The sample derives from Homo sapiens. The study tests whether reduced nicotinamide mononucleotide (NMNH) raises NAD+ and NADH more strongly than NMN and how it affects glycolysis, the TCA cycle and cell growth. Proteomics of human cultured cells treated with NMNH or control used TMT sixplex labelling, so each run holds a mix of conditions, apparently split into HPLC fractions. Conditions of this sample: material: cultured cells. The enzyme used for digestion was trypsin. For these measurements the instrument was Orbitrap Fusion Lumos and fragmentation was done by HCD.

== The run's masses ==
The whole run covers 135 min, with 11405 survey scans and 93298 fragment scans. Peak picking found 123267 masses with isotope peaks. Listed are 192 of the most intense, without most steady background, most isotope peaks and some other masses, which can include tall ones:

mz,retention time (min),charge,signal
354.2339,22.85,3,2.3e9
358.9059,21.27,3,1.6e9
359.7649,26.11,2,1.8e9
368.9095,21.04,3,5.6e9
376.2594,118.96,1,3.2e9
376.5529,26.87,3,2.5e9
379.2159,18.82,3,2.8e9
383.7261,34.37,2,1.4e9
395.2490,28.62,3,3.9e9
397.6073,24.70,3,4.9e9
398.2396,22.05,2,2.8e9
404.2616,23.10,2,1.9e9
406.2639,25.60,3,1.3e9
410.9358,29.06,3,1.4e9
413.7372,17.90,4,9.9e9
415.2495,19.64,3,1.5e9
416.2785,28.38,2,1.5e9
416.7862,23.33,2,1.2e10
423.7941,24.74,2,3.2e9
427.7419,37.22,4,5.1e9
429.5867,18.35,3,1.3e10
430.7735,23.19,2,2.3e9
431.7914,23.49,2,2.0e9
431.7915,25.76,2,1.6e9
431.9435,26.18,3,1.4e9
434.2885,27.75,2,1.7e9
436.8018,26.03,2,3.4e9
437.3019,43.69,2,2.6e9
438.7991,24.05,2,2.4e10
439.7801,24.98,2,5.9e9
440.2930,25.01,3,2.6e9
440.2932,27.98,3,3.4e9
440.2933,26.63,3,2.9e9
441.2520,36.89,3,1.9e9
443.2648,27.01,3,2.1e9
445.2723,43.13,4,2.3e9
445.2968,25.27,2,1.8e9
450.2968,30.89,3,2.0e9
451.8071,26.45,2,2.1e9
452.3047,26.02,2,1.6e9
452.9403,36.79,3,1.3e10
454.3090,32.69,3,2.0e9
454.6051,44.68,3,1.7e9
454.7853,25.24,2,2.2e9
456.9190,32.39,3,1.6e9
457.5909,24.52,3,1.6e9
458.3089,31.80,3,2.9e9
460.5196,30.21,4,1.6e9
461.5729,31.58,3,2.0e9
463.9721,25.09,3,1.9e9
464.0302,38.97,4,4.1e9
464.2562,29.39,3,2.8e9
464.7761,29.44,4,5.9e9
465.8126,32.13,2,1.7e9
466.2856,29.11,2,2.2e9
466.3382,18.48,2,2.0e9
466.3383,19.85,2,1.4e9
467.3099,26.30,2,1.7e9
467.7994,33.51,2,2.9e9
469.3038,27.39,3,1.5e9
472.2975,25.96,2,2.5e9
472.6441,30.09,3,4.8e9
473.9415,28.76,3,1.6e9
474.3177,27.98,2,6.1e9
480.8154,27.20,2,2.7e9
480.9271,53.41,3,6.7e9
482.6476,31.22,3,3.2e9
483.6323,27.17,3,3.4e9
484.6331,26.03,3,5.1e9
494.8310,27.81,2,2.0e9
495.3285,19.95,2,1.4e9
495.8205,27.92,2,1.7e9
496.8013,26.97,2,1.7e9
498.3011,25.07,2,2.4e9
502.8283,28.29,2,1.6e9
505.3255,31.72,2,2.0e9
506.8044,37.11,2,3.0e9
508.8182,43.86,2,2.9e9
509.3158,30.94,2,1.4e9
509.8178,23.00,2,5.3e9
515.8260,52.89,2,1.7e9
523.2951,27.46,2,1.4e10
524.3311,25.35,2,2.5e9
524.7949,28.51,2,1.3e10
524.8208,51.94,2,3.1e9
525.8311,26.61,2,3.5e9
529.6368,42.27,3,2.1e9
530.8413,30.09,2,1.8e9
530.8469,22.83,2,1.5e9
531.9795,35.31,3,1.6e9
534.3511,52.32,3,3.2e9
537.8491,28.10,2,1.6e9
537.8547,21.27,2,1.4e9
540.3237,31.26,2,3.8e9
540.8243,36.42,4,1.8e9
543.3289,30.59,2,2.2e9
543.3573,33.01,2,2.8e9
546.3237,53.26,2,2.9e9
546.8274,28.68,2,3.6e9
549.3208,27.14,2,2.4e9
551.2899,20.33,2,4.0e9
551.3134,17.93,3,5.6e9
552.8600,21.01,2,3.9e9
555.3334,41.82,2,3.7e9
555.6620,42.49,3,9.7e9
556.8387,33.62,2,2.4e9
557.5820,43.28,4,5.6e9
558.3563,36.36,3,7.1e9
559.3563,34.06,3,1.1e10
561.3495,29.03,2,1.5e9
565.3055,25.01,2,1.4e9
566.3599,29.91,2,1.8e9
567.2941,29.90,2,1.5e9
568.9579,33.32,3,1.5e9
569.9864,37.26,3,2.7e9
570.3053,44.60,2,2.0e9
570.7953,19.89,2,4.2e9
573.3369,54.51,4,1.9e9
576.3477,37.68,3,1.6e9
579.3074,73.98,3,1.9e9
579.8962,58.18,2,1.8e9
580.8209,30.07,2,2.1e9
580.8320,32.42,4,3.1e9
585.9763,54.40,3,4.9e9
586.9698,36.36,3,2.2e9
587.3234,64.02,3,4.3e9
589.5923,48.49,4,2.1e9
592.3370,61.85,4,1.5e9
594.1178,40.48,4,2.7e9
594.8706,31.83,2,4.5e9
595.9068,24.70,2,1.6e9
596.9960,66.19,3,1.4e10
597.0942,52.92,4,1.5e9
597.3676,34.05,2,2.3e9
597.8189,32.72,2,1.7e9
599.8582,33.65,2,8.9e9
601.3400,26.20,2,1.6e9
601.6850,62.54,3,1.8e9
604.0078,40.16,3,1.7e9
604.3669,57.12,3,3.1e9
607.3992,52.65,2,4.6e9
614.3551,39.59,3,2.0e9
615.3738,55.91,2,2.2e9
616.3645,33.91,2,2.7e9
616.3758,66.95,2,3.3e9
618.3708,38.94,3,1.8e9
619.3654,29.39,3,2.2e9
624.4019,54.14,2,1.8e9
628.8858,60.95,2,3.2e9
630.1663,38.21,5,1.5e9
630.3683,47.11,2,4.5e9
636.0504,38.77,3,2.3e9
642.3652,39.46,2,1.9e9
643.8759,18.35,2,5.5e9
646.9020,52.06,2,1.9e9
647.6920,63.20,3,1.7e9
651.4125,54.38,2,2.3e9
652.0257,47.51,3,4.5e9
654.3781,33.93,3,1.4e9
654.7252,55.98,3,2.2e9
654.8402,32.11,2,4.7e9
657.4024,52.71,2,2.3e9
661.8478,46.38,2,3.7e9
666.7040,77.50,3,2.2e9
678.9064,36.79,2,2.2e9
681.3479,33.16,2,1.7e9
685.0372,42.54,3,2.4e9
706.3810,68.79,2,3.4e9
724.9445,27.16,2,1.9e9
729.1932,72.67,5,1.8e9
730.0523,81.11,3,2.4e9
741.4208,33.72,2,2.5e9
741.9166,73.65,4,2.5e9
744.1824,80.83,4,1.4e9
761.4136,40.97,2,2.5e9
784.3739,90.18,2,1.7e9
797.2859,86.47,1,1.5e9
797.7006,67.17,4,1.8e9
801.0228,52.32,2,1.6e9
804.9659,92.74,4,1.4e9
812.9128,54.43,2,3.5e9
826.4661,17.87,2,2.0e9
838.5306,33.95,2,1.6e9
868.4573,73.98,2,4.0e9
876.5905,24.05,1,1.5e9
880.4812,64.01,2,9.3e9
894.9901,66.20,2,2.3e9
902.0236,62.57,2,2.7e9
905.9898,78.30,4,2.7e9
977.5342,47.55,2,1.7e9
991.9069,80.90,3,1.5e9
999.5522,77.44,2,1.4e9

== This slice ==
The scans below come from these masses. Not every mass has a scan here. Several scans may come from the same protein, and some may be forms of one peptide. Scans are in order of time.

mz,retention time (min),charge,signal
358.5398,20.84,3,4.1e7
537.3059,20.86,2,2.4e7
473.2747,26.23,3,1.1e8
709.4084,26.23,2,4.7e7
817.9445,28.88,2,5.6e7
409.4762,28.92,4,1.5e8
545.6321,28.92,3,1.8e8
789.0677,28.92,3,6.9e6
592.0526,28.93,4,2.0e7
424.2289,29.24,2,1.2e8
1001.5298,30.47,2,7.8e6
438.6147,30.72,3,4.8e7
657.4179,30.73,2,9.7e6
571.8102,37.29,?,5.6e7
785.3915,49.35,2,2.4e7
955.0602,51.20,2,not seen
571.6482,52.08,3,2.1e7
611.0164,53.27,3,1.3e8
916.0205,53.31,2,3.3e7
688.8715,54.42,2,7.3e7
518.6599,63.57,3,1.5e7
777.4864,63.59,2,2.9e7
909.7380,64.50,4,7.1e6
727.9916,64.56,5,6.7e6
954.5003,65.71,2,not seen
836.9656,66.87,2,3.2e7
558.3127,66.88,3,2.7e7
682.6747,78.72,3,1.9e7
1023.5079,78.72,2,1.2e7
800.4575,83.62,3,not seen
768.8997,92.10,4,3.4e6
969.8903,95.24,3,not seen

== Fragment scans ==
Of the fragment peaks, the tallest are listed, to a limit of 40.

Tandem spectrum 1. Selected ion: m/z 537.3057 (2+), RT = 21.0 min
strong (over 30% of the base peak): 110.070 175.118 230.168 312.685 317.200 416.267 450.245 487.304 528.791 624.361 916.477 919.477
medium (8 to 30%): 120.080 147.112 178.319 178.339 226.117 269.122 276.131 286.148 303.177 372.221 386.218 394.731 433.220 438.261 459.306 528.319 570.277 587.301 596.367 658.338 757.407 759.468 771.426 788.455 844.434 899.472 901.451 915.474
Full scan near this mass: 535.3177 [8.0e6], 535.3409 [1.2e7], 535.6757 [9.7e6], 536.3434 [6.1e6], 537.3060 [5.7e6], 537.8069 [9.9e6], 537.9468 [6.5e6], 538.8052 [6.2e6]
Top hit: (+229.16)-SVAHFQR
Confidence: high, 99%
From: Anion exchange protein 2 (SLC4A2, P04920)
Assignments: 175.118 -> y1; 303.177 -> y2; 450.245 -> y3; 587.301 -> y4; 658.338 -> y5; 757.407 -> y6; 317.200 -> b1; 416.267 -> b2; 487.304 -> b3; 624.361 -> b4; 312.685 -> b4 2+; 771.426 -> b5; 386.218 -> b5 2+; 286.148 -> y2-NH3; 433.220 -> y3-NH3; 570.277 -> y4-NH3; 459.306 -> a3; 596.367 -> a4; 528.791 -> p-NH3 2+; 276.131 -> int. FQ; 110.070 -> immonium H; 120.080 -> immonium F; 230.168 -> cleaved tag

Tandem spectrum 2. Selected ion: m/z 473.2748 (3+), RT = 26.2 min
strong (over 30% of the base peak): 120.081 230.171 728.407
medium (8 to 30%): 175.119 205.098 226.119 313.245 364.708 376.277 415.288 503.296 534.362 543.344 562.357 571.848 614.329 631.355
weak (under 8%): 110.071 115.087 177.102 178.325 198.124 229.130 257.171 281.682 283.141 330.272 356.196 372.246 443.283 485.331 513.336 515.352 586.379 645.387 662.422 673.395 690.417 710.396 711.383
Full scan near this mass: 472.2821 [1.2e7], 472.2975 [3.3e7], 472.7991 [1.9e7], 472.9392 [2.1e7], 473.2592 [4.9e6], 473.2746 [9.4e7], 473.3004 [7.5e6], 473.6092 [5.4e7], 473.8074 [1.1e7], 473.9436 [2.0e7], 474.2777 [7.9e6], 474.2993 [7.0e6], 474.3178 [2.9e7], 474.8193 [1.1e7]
Top hit: GAFGK(+229.16)PQGTVAR
Confidence: high, 99%
From: Large ribosomal subunit protein uL16 (RPL10, P27635) (or a close relative)
Assignments: 175.119 -> y1; 503.296 -> y5; 631.355 -> y6; 728.407 -> y7; 364.708 -> y7 2+; 571.848 -> y9 2+; 645.387 -> y10 2+; 690.417 -> b5; 229.130 -> y2-NH3; 614.329 -> y6-NH3; 710.396 -> y7-H2O; 711.383 -> y7-NH3; 356.196 -> y7-NH3 2+; 673.395 -> b5-NH3; 662.422 -> a5; 177.102 -> int. FG-CO; 198.124 -> int. PQ-CO; 205.098 -> int. FG; 226.119 -> int. PQ; 283.141 -> int. PQG; 415.288 -> int. GK(+229.16); 562.357 -> int. FGK(+229.16); 120.081 -> immonium F; 230.171 -> cleaved tag

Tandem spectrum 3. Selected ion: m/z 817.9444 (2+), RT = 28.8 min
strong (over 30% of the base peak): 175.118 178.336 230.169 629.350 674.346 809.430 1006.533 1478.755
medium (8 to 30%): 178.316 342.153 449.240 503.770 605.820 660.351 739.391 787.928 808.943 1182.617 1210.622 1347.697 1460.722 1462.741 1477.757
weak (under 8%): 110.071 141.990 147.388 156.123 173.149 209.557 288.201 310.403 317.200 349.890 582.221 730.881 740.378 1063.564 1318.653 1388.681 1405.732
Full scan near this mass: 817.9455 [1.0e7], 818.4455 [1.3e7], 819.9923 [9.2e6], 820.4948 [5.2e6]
Top hit: (+229.16)-SC(+57.02)GK(+229.16)DGFHIR
Confidence: high, 99%
From: Large ribosomal subunit protein uL16 (RPL10, P27635)
Assignments: 175.118 -> y1; 288.201 -> y2; 629.350 -> y5; 317.200 -> b1; 1006.533 -> b5; 503.770 -> b5 2+; 1063.564 -> b6; 1210.622 -> b7; 605.820 -> b7 2+; 1347.697 -> b8; 674.346 -> b8 2+; 730.881 -> b9 2+; 449.240 -> a2; 808.943 -> p-H2O 2+; 809.430 -> p-NH3 2+; 342.153 -> int. GFH; 110.071 -> immonium H; 230.169 -> cleaved tag

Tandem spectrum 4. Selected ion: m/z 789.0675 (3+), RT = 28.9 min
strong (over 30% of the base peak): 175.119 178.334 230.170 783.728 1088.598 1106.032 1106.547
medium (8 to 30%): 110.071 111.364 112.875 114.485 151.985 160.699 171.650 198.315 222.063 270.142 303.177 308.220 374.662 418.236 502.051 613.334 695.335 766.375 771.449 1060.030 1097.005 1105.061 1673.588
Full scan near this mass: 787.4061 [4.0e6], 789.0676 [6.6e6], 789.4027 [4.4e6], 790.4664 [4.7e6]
Top hit: (+229.16)-MGYNAC(+57.02)TLHGGK(+229.16)GQEQR
Confidence: fairly high, 90%
From: Probable ATP-dependent RNA helicase DDX23 (DDX23, Q9BUQ8)
Assignments: 175.119 -> y1; 303.177 -> y2; 1088.598 -> y8; 613.334 -> y9 2+; 418.236 -> b2; 695.335 -> b4; 766.375 -> b5; 110.071 -> immonium H; 230.170 -> cleaved tag

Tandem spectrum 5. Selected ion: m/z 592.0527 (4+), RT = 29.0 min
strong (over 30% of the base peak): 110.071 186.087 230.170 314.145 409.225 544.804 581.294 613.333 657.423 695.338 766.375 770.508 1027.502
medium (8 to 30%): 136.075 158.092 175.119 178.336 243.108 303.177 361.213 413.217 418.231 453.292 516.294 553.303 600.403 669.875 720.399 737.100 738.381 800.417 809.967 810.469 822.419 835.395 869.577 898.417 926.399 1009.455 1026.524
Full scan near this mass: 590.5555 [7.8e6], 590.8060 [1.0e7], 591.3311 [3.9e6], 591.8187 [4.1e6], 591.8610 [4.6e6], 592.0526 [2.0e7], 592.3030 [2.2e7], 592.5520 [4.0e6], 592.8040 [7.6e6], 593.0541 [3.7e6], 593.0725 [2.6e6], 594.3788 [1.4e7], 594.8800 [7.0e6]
Same neutral mass as scan 4, in a different charge state and at about the same time. The peaks in common include that scan's b2, b4, b5, y1, y2 and y9 2+.
Top hit: (+229.16)-MGYNAC(+57.02)TLHGGK(+229.16)GQEQR
Confidence: high, 99%
From: Probable ATP-dependent RNA helicase DDX23 (DDX23, Q9BUQ8)
Assignments: 175.119 -> y1; 303.177 -> y2; 516.294 -> y7 2+; 544.804 -> y8 2+; 613.333 -> y9 2+; 409.225 -> y9 3+; 669.875 -> y10 2+; 720.399 -> y11 2+; 800.417 -> y12 2+; 361.213 -> b1; 418.231 -> b2; 581.294 -> b3; 695.338 -> b4; 766.375 -> b5; 926.399 -> b6; 158.092 -> y1-NH3; 553.303 -> a3; 738.381 -> a5; 186.087 -> int. NA; 110.071 -> immonium H; 136.075 -> immonium Y; 230.170 -> cleaved tag

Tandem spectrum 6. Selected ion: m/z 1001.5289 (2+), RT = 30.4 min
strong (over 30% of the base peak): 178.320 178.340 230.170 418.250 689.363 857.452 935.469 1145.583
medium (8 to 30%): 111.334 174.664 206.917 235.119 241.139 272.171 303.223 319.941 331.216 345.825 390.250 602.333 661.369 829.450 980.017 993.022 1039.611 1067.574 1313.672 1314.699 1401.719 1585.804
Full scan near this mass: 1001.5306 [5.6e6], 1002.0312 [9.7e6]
Top hit: (+229.16)-TSPSSPAPLPHQEATPR
Confidence: fairly high, 90%
From: Anion exchange protein 2 (SLC4A2, P04920)
Assignments: 272.171 -> y2; 935.469 -> y8; 331.216 -> b1; 418.250 -> b2; 602.333 -> b4; 689.363 -> b5; 857.452 -> b7; 1067.574 -> b9; 303.223 -> a1; 390.250 -> a2; 661.369 -> a5; 993.022 -> p-NH3 2+; 235.119 -> int. PH; 230.170 -> cleaved tag

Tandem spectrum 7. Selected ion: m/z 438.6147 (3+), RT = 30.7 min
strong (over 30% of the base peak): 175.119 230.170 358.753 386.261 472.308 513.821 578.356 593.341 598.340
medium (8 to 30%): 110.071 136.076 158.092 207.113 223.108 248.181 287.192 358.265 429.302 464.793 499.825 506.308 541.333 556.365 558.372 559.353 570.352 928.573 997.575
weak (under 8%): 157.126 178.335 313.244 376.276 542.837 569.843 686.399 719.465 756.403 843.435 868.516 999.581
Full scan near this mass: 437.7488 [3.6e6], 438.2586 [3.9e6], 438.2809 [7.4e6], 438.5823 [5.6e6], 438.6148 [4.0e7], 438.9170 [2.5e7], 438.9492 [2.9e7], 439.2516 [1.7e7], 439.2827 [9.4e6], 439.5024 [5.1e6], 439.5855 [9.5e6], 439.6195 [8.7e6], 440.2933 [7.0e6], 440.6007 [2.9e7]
Top hit: (+229.16)-GVPDAK(+229.16)IR
Confidence: high, 99%
From: Large ribosomal subunit protein uL16 (RPL10, P27635) (or a close relative)
Assignments: 175.119 -> y1; 358.753 -> y4 2+; 928.573 -> y6; 464.793 -> y6 2+; 287.192 -> b1; 386.261 -> b2; 598.340 -> b4; 513.821 -> b6 2+; 158.092 -> y1-NH3; 358.265 -> a2; 429.302 -> int. AK(+229.16); 230.170 -> cleaved tag

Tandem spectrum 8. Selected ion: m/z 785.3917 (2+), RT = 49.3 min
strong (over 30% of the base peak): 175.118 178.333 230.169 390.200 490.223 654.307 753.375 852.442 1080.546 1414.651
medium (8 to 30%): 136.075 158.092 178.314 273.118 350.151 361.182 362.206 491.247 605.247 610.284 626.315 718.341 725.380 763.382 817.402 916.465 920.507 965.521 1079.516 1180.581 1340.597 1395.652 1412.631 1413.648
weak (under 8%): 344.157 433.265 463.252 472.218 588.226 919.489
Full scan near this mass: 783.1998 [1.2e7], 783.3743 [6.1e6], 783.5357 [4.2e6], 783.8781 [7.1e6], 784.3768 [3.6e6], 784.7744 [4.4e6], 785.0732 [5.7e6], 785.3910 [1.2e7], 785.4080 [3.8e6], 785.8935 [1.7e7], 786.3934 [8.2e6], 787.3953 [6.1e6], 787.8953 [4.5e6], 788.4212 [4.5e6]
Top hit: (+229.16)-C(+57.02)TYVVLDEADR
Confidence: high, 99%
From: Probable ATP-dependent RNA helicase DDX23 (DDX23, Q9BUQ8)
Assignments: 175.118 -> y1; 361.182 -> y3; 490.223 -> y4; 605.247 -> y5; 718.341 -> y6; 817.402 -> y7; 916.465 -> y8; 1079.516 -> y9; 1180.581 -> y10; 390.200 -> b1; 491.247 -> b2; 654.307 -> b3; 753.375 -> b4; 852.442 -> b5; 965.521 -> b6; 1080.546 -> b7; 1395.652 -> b10; 158.092 -> y1-NH3; 273.118 -> y2-NH3; 344.157 -> y3-NH3; 472.218 -> y4-H2O; 588.226 -> y5-NH3; 362.206 -> a1; 463.252 -> a2; 626.315 -> a3; 725.380 -> a4; 136.075 -> immonium Y; 230.169 -> cleaved tag

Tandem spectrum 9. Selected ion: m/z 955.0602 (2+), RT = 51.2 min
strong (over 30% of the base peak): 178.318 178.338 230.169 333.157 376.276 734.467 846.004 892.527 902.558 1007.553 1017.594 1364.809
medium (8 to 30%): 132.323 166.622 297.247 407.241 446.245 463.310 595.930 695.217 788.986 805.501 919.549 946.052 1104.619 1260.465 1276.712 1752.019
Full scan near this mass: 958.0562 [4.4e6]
Top hit: AFNLVK(+229.16)DSATGLSK(+229.16)
Confidence: high, 99%
From: Splicing factor U2AF 65 kDa subunit (U2AF2, P26368)
Assignments: 376.276 -> y1; 463.310 -> y2; 734.467 -> y5; 805.501 -> y6; 892.527 -> y7; 1007.553 -> y8; 1364.809 -> y9; 788.986 -> y11 2+; 846.004 -> y12 2+; 919.549 -> y13 2+; 333.157 -> b3; 446.245 -> b4; 902.558 -> b6; 1017.594 -> b7; 1104.619 -> b8; 1276.712 -> b10; 946.052 -> p-H2O 2+; 230.169 -> cleaved tag

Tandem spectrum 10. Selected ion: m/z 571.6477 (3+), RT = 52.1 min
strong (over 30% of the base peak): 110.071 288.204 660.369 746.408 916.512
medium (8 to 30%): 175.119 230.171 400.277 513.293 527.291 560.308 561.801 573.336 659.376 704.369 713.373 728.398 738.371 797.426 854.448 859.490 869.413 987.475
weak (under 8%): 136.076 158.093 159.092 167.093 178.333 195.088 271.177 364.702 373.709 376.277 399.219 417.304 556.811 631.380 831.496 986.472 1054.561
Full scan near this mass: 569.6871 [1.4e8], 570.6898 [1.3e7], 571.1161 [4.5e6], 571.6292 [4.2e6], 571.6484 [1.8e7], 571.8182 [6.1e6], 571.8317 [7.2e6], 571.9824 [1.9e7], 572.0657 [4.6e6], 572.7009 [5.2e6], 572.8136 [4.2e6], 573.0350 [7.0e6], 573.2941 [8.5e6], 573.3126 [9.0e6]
Top hit: (+229.16)-GIC(+57.02)VSLGHSVADLR
Confidence: high, 99%
From: N-acetylglucosamine-6-phosphate deacetylase (AMDHD2, Q9Y303)
Assignments: 175.119 -> y1; 288.204 -> y2; 573.336 -> y5; 660.369 -> y6; 797.426 -> y7; 399.219 -> y7 2+; 854.448 -> y8; 1054.561 -> y10; 400.277 -> b2; 560.308 -> b3; 659.376 -> b4; 746.408 -> b5; 859.490 -> b6; 916.512 -> b7; 527.291 -> b8 2+; 713.373 -> b12 2+; 158.093 -> y1-NH3; 271.177 -> y2-NH3; 728.398 -> b5-H2O; 561.801 -> b9-H2O 2+; 704.369 -> b12-H2O 2+; 631.380 -> a4; 831.496 -> a6; 167.093 -> int. GH-CO; 195.088 -> int. GH; 110.071 -> immonium H; 230.171 -> cleaved tag

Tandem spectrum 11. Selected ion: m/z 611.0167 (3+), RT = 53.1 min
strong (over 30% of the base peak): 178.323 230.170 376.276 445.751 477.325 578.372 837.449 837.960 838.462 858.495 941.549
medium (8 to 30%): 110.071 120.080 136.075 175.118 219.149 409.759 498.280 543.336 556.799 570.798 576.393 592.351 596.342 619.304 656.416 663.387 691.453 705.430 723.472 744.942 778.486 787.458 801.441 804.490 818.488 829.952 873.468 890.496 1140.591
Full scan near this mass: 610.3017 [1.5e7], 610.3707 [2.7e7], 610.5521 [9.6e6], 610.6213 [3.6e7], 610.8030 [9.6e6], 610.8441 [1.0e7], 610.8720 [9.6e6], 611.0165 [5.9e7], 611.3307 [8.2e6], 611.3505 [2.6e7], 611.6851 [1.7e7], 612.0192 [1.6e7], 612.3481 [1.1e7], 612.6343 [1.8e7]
Top hit: (+229.16)-IFREDYSITTK(+229.16)
Confidence: high, 99%
From: Probable ATP-dependent RNA helicase DDX23 (DDX23, Q9BUQ8)
Assignments: 376.276 -> y1; 477.325 -> y2; 578.372 -> y3; 691.453 -> y4; 778.486 -> y5; 941.549 -> y6; 890.496 -> b5; 445.751 -> b5 2+; 1140.591 -> b7; 570.798 -> b7 2+; 873.468 -> b5-NH3; 120.080 -> immonium F; 136.075 -> immonium Y; 230.170 -> cleaved tag

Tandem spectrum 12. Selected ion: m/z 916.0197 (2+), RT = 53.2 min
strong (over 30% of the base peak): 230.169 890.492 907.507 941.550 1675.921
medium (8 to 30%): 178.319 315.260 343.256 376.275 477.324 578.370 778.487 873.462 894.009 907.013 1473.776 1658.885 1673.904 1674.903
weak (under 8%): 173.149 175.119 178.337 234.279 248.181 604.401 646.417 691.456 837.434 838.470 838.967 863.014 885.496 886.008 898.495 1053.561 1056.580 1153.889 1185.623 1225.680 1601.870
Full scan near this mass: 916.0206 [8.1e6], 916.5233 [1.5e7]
The same neutral mass as scan 11, at another charge and at about the same time. Shared peaks include that scan's b5, y1, y2, y3, y4, y5 and y6.
Top hit: (+229.16)-IFREDYSITTK(+229.16)
Confidence: high, 99%
From: Probable ATP-dependent RNA helicase DDX23 (DDX23, Q9BUQ8)
Assignments: 376.275 -> y1; 477.324 -> y2; 578.370 -> y3; 691.456 -> y4; 778.487 -> y5; 941.550 -> y6; 1056.580 -> y7; 1185.623 -> y8; 343.256 -> b1; 646.417 -> b3; 890.492 -> b5; 1053.561 -> b6; 873.462 -> b5-NH3; 315.260 -> a1; 907.013 -> p-H2O 2+; 907.507 -> p-NH3 2+; 230.169 -> cleaved tag

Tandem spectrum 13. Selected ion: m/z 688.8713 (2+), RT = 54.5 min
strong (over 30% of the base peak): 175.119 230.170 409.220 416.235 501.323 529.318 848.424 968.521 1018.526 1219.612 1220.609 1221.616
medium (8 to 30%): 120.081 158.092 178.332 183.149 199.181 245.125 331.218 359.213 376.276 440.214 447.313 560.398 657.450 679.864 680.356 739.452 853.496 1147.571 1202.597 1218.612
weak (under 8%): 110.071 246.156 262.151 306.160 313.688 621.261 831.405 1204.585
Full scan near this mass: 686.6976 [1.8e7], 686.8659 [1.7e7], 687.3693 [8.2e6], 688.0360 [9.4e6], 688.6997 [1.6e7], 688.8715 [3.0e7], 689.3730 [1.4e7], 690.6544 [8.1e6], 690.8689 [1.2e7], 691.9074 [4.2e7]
Top hit: (+229.16)-EGLPINDFSR
Confidence: high, 99%
From: Malate dehydrogenase, cytoplasmic (MDH1, P40925)
Assignments: 175.119 -> y1; 262.151 -> y2; 409.220 -> y3; 848.424 -> y7; 1018.526 -> y9; 359.213 -> b1; 416.235 -> b2; 529.318 -> b3; 739.452 -> b5; 853.496 -> b6; 968.521 -> b7; 158.092 -> y1-NH3; 245.125 -> y2-NH3; 621.261 -> y5-NH3; 831.405 -> y7-NH3; 331.218 -> a1; 501.323 -> a3; 679.864 -> p-H2O 2+; 680.356 -> p-NH3 2+; 440.214 -> int. PIND; 120.081 -> immonium F; 230.170 -> cleaved tag

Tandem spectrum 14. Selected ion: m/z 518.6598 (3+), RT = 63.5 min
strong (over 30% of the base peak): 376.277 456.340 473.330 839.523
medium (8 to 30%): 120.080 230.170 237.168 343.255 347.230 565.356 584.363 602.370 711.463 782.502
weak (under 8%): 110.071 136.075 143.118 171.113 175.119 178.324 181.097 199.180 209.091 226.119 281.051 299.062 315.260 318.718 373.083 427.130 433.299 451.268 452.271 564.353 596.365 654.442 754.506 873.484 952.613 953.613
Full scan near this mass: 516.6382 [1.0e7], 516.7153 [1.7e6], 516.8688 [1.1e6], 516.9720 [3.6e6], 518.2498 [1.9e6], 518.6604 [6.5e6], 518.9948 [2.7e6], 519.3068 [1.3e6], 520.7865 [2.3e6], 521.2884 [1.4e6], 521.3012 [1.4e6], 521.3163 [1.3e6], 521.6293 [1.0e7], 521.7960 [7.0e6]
Top hit: (+229.16)-LLPTGAGLEPK(+229.16)
Confidence: high, 99%
From: Anion exchange protein 2 (SLC4A2, P04920)
Assignments: 376.277 -> y1; 473.330 -> y2; 237.168 -> y2 2+; 602.370 -> y3; 343.255 -> b1; 456.340 -> b2; 654.442 -> b4; 711.463 -> b5; 782.502 -> b6; 839.523 -> b7; 952.613 -> b8; 584.363 -> y3-H2O; 315.260 -> a1; 754.506 -> a6; 143.118 -> int. GL-CO; 171.113 -> int. GL; 230.170 -> cleaved tag; 953.613 -> b8 isotope

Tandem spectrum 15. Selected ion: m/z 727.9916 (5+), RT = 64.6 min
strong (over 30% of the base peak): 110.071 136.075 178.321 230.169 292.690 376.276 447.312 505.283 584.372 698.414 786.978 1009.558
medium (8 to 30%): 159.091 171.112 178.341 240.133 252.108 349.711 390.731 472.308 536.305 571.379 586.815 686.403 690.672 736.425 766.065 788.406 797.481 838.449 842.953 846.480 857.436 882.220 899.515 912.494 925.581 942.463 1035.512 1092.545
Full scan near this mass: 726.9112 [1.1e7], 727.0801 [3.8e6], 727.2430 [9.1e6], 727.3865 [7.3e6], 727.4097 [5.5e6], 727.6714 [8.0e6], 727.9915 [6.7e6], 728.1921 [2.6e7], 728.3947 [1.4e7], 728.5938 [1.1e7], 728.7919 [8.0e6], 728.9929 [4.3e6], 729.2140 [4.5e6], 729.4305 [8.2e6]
Top hit: LGVTANDVK(+229.16)NVIIWGNHSSTQYPDVNHAK(+229.16)
Confidence: fairly high, 90%
From: Malate dehydrogenase, cytoplasmic (MDH1, P40925)
Assignments: 376.276 -> y1; 447.312 -> y2; 584.372 -> y3; 292.690 -> y3 2+; 698.414 -> y4; 349.711 -> y4 2+; 797.481 -> y5; 1009.558 -> y7; 505.283 -> y7 2+; 586.815 -> y8 2+; 788.406 -> y12 2+; 942.463 -> y15 2+; 1035.512 -> y16 2+; 690.672 -> y16 3+; 766.065 -> y18 3+; 171.112 -> b2; 390.731 -> y5-NH3 2+; 252.108 -> int. NH; 472.308 -> int. K(+229.16)N; 571.379 -> int. VK(+229.16)N; 686.403 -> int. NDVK(+229.16); 110.071 -> immonium H; 136.075 -> immonium Y; 159.091 -> immonium W; 230.169 -> cleaved tag

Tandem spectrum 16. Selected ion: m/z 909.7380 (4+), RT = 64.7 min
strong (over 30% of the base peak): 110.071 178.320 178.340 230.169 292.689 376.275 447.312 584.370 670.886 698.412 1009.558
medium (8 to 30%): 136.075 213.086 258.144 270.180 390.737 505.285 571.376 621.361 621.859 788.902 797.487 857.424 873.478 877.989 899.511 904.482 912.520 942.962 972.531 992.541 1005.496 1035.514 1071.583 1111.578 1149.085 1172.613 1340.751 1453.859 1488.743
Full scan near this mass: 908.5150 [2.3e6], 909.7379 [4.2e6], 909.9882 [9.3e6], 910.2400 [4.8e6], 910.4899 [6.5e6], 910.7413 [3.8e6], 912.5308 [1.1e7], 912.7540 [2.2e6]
The same neutral mass as scan 15, at another charge and at about the same time. Recurring here: scan 15's y2, y3, y3 2+, y4, y5, y7, y7 2+ and y16 2+.
Top hit: LGVTANDVK(+229.16)NVIIWGNHSSTQYPDVNHAK(+229.16)
Confidence: high, 99%
From: Malate dehydrogenase, cytoplasmic (MDH1, P40925)
Assignments: 376.275 -> y1; 447.312 -> y2; 584.370 -> y3; 292.689 -> y3 2+; 698.412 -> y4; 797.487 -> y5; 912.520 -> y6; 1009.558 -> y7; 505.285 -> y7 2+; 1172.613 -> y8; 1488.743 -> y11; 1035.514 -> y16 2+; 270.180 -> b3; 621.361 -> b10 2+; 1340.751 -> b11; 670.886 -> b11 2+; 1453.859 -> b12; 390.737 -> y5-NH3 2+; 992.541 -> y7-NH3; 213.086 -> int. PD; 258.144 -> int. GVT; 571.376 -> int. VK(+229.16)N; 110.071 -> immonium H; 136.075 -> immonium Y; 230.169 -> cleaved tag; 621.859 -> b10 2+ isotope

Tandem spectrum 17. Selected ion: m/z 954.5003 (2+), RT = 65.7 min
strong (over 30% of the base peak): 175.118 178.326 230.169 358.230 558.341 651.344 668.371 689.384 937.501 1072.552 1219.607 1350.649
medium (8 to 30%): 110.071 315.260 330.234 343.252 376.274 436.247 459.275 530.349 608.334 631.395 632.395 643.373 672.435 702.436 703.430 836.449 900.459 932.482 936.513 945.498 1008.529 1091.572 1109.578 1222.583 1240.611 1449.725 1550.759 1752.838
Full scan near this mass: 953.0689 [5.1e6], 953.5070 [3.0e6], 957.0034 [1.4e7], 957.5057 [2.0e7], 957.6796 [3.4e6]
Top hit: (+229.16)-QTVMFTATMPPAVER
Confidence: high, 99%
From: Probable ATP-dependent RNA helicase DDX23 (DDX23, Q9BUQ8)
Assignments: 175.118 -> y1; 668.371 -> y6; 900.459 -> y8; 1072.552 -> y10; 1219.607 -> y11; 1350.649 -> y12; 1449.725 -> y13; 1550.759 -> y14; 358.230 -> b1; 459.275 -> b2; 558.341 -> b3; 689.384 -> b4; 836.449 -> b5; 937.501 -> b6; 1008.529 -> b7; 1109.578 -> b8; 1240.611 -> b9; 651.344 -> y6-NH3; 1091.572 -> b8-H2O; 330.234 -> a1; 530.349 -> a3; 945.498 -> p-H2O 2+; 230.169 -> cleaved tag

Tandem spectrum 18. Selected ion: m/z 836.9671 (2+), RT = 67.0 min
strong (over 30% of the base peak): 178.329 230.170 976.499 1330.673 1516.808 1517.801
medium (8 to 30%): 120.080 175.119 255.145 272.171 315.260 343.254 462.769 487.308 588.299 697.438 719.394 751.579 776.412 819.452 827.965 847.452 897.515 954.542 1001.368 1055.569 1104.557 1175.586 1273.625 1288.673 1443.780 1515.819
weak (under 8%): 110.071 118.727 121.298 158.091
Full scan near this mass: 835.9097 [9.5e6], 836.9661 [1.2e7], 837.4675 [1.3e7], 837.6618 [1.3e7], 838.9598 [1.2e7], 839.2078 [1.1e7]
Top hit: (+229.16)-IGSMTGAEQALLPR
Confidence: high, 99%
From: Anion exchange protein 2 (SLC4A2, P04920)
Assignments: 175.119 -> y1; 272.171 -> y2; 697.438 -> y6; 897.515 -> y8; 954.542 -> y9; 1055.569 -> y10; 1330.673 -> y13; 343.254 -> b1; 487.308 -> b3; 719.394 -> b5; 776.412 -> b6; 847.452 -> b7; 976.499 -> b8; 1104.557 -> b9; 1175.586 -> b10; 1288.673 -> b11; 158.091 -> y1-NH3; 255.145 -> y2-NH3; 315.260 -> a1; 827.965 -> p-H2O 2+; 230.170 -> cleaved tag

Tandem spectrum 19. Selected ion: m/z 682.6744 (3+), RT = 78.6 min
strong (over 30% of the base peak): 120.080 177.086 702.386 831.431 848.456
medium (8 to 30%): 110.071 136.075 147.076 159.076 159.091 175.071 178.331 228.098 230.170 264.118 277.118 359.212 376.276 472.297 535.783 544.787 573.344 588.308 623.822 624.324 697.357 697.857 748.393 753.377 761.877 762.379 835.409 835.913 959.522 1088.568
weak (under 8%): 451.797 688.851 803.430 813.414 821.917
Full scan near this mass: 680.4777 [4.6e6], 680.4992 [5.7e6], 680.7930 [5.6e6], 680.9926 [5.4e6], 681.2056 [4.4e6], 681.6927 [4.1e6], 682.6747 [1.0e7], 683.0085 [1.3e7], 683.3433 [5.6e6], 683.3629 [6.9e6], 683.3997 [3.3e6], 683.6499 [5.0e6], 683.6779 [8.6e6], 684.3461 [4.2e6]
Top hit: ELTEEK(+229.16)ESAFEFLSSA
Confidence: high, 99%
From: Malate dehydrogenase, cytoplasmic (MDH1, P40925)
Assignments: 177.086 -> y2; 264.118 -> y3; 959.522 -> b6; 1088.568 -> b7; 544.787 -> b7 2+; 588.308 -> b8 2+; 623.822 -> b9 2+; 697.357 -> b10 2+; 761.877 -> b11 2+; 835.409 -> b12 2+; 159.076 -> y2-H2O; 535.783 -> b7-H2O 2+; 688.851 -> b10-NH3 2+; 120.080 -> immonium F; 230.170 -> cleaved tag; 624.324 -> b9 2+ isotope; 697.857 -> b10 2+ isotope; 762.379 -> b11 2+ isotope; 835.913 -> b12 2+ isotope

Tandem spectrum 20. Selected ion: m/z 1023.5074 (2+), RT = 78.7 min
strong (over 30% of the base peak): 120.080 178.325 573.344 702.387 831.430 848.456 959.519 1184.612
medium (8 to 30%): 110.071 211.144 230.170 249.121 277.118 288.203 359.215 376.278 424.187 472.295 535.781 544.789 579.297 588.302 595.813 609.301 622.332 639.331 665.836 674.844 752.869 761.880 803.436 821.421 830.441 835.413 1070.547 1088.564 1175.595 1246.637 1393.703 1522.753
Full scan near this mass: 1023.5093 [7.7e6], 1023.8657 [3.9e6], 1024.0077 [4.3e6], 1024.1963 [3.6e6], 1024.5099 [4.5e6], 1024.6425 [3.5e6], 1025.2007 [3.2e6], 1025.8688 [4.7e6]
Same neutral mass as scan 19, in a different charge state and at about the same time. The peaks in common include scan 19's b6, b7, b8 2+, b11 2+ and b12 2+.
Top hit: ELTEEK(+229.16)ESAFEFLSSA
Confidence: fairly high, 85%
Lower-ranked matches: something else (very low, 15%)
From: Malate dehydrogenase, cytoplasmic (MDH1, P40925)
Assignments: 959.519 -> b6; 1088.564 -> b7; 1175.595 -> b8; 588.302 -> b8 2+; 1246.637 -> b9; 1393.703 -> b10; 1522.753 -> b11; 761.880 -> b11 2+; 835.413 -> b12 2+; 1070.547 -> b7-H2O; 579.297 -> b8-H2O 2+; 752.869 -> b11-H2O 2+; 424.187 -> int. FEF; 120.080 -> immonium F; 230.170 -> cleaved tag

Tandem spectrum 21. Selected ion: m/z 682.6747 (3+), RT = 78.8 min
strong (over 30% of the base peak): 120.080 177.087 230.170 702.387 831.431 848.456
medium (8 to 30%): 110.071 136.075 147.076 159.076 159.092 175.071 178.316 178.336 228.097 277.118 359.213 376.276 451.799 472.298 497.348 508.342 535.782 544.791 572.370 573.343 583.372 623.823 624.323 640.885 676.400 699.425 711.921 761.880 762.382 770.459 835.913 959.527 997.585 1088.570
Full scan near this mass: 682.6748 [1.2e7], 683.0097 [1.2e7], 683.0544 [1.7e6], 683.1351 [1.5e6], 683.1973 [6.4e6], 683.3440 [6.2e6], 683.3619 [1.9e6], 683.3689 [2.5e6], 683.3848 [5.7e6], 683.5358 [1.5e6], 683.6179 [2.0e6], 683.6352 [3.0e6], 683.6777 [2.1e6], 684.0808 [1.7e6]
The same precursor as scan 19 and at about the same time. Recurring here: that scan's b6, b7, b7 2+, b9 2+, b11 2+ and y2.
Top hit: ELTEEK(+229.16)ESAFEFLSSA
Confidence: fairly high, 85%
Lower-ranked matches: something else (very low, 15%)
From: Malate dehydrogenase, cytoplasmic (MDH1, P40925)
Assignments: 177.087 -> y2; 959.527 -> b6; 1088.570 -> b7; 544.791 -> b7 2+; 623.823 -> b9 2+; 761.880 -> b11 2+; 159.076 -> y2-H2O; 535.782 -> b7-H2O 2+; 120.080 -> immonium F; 230.170 -> cleaved tag; 624.323 -> b9 2+ isotope; 762.382 -> b11 2+ isotope

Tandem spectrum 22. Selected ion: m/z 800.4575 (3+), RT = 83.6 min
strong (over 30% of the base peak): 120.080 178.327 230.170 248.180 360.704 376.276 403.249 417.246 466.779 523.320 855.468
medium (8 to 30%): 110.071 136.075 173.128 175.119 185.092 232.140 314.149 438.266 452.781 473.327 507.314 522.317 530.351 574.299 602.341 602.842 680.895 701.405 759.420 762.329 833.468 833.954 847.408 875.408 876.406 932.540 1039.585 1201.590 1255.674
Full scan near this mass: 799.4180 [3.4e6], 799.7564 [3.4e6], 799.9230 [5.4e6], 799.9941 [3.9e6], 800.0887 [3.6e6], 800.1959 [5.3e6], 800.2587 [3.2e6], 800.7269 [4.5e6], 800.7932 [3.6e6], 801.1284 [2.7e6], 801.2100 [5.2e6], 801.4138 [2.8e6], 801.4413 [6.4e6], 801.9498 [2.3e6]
Top hit: (+229.16)-AHPQGLVLVTDAIPALGLGN(+0.98)GR
Confidence: fairly high, 95%
From: N-acetylglucosamine-6-phosphate deacetylase (AMDHD2, Q9Y303)
Assignments: 175.119 -> y1; 232.140 -> y2; 574.299 -> y6; 855.468 -> y9; 1039.585 -> y11; 1255.674 -> y13; 438.266 -> b2; 360.704 -> b5 2+; 833.468 -> b6; 417.246 -> b6 2+; 932.540 -> b7; 466.779 -> b7 2+; 523.320 -> b8 2+; 680.895 -> b11 2+; 507.314 -> a3; 110.071 -> immonium H; 230.170 -> cleaved tag

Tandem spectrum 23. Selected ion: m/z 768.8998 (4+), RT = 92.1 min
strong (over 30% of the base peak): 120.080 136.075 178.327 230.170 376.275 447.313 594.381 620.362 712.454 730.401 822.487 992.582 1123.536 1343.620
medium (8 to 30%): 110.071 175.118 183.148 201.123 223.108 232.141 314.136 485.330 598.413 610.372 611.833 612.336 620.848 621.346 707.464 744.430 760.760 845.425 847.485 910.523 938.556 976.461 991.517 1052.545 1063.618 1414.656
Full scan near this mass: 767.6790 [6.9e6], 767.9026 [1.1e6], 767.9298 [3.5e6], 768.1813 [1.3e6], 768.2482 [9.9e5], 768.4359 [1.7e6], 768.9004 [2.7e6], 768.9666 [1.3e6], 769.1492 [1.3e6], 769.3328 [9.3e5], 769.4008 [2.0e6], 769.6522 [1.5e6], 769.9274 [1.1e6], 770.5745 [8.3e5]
Top hit: FK(+229.16)DLNLAGTAEVGLAGYFMDHTVAFR
Confidence: fairly high, 90%
From: Serine--tRNA ligase, mitochondrial (SARS2, Q9NP81)
Assignments: 175.118 -> y1; 730.401 -> y6; 845.425 -> y7; 976.461 -> y8; 1123.536 -> y9; 1343.620 -> y11; 1414.656 -> y12; 620.362 -> b3; 847.485 -> b5; 110.071 -> immonium H; 120.080 -> immonium F; 136.075 -> immonium Y; 230.170 -> cleaved tag

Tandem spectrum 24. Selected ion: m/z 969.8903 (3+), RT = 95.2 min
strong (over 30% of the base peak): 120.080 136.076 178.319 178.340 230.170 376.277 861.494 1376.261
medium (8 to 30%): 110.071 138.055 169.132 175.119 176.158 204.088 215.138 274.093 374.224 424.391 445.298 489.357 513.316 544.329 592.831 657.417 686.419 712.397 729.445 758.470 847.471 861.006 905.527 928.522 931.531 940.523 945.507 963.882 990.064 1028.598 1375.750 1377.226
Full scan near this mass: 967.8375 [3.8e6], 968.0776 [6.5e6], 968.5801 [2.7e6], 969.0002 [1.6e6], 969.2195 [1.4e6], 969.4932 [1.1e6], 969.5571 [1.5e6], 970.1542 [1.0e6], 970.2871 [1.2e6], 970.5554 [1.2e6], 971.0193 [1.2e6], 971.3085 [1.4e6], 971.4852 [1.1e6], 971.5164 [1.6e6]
Top hit: (+229.16)-SGVAITFLTK(+229.16)EDSAVFYELK(+229.16) at M+2
Confidence: fairly high, 90%
From: Probable ATP-dependent RNA helicase DDX23 (DDX23, Q9BUQ8)
Assignments: 376.277 -> y1; 489.357 -> y2; 928.522 -> y5; 374.224 -> b2; 544.329 -> b4; 657.417 -> b5; 758.470 -> b6; 905.527 -> b7; 861.006 -> b12 2+; 931.531 -> b14-NH3 2+; 445.298 -> a3; 120.080 -> immonium F; 136.076 -> immonium Y; 230.170 -> cleaved tag

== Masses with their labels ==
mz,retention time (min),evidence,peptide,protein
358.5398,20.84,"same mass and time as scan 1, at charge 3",(+229.16)-SVAHFQR,SLC4A2
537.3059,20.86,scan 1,(+229.16)-SVAHFQR,SLC4A2
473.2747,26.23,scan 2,GAFGK(+229.16)PQGTVAR,RPL10 (or a close relative)
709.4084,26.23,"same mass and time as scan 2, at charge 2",GAFGK(+229.16)PQGTVAR,RPL10 (or a close relative)
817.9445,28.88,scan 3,(+229.16)-SC(+57.02)GK(+229.16)DGFHIR,RPL10
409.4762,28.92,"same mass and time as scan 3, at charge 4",(+229.16)-SC(+57.02)GK(+229.16)DGFHIR,RPL10
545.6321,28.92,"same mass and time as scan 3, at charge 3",(+229.16)-SC(+57.02)GK(+229.16)DGFHIR,RPL10
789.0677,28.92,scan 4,(+229.16)-MGYNAC(+57.02)TLHGGK(+229.16)GQEQR,DDX23
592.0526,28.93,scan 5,(+229.16)-MGYNAC(+57.02)TLHGGK(+229.16)GQEQR,DDX23
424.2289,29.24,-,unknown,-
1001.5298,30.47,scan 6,(+229.16)-TSPSSPAPLPHQEATPR,SLC4A2
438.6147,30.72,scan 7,(+229.16)-GVPDAK(+229.16)IR,RPL10 (or a close relative)
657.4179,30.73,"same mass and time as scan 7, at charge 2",(+229.16)-GVPDAK(+229.16)IR,RPL10 (or a close relative)
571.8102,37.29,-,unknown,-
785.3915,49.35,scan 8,(+229.16)-C(+57.02)TYVVLDEADR,DDX23
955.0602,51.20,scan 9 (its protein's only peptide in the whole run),AFNLVK(+229.16)DSATGLSK(+229.16),U2AF2 (rests on one peptide)
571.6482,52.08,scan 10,(+229.16)-GIC(+57.02)VSLGHSVADLR,AMDHD2
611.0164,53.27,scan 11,(+229.16)-IFREDYSITTK(+229.16),DDX23
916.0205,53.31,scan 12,(+229.16)-IFREDYSITTK(+229.16),DDX23
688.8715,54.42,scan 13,(+229.16)-EGLPINDFSR,MDH1
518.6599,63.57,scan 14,(+229.16)-LLPTGAGLEPK(+229.16),SLC4A2
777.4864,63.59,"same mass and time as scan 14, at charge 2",(+229.16)-LLPTGAGLEPK(+229.16),SLC4A2
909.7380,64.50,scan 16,LGVTANDVK(+229.16)NVIIWGNHSSTQYPDVNHAK(+229.16),MDH1
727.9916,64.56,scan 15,LGVTANDVK(+229.16)NVIIWGNHSSTQYPDVNHAK(+229.16),MDH1
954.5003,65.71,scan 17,(+229.16)-QTVMFTATMPPAVER,DDX23
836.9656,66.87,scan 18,(+229.16)-IGSMTGAEQALLPR,SLC4A2
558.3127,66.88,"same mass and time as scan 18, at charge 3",(+229.16)-IGSMTGAEQALLPR,SLC4A2
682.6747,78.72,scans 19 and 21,ELTEEK(+229.16)ESAFEFLSSA,MDH1
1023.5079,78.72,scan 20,ELTEEK(+229.16)ESAFEFLSSA,MDH1
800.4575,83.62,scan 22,(+229.16)-AHPQGLVLVTDAIPALGLGN(+0.98)GR,AMDHD2
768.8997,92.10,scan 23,FK(+229.16)DLNLAGTAEVGLAGYFMDHTVAFR,SARS2
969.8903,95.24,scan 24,(+229.16)-SGVAITFLTK(+229.16)EDSAVFYELK(+229.16) at M+2,DDX23

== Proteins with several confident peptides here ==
- Scans 1, 6, 14 and 18: 4 peptides of Anion exchange protein 2 (SLC4A2, P04920). These scans cover residues 169-185, 241-254, 625-631 and 643-653 of its 1241 residues.
- Scans 2, 3 and 7: 3 peptides of Large ribosomal subunit protein uL16 (RPL10, P27635). These scans cover residues 25-32, 79-88 and 117-128 of its 214 residues. 2 of the peptides could also come from a close relative.
- Scans 4, 5, 8, 11, 12, 17 and 24: 5 peptides of Probable ATP-dependent RNA helicase DDX23 (DDX23, Q9BUQ8). These scans cover residues 372-382, 543-553, 601-615, 687-703 and 761-780 of its 820 residues.
- Scans 10 and 22: 2 peptides of N-acetylglucosamine-6-phosphate deacetylase (AMDHD2, Q9Y303). These scans cover residues 204-217 and 284-305 of its 409 residues.
- Scans 13, 15, 16, 19, 20 and 21: 3 peptides of Malate dehydrogenase, cytoplasmic (MDH1, P40925). These scans cover residues 171-199, 301-310 and 319-334 of its 334 residues.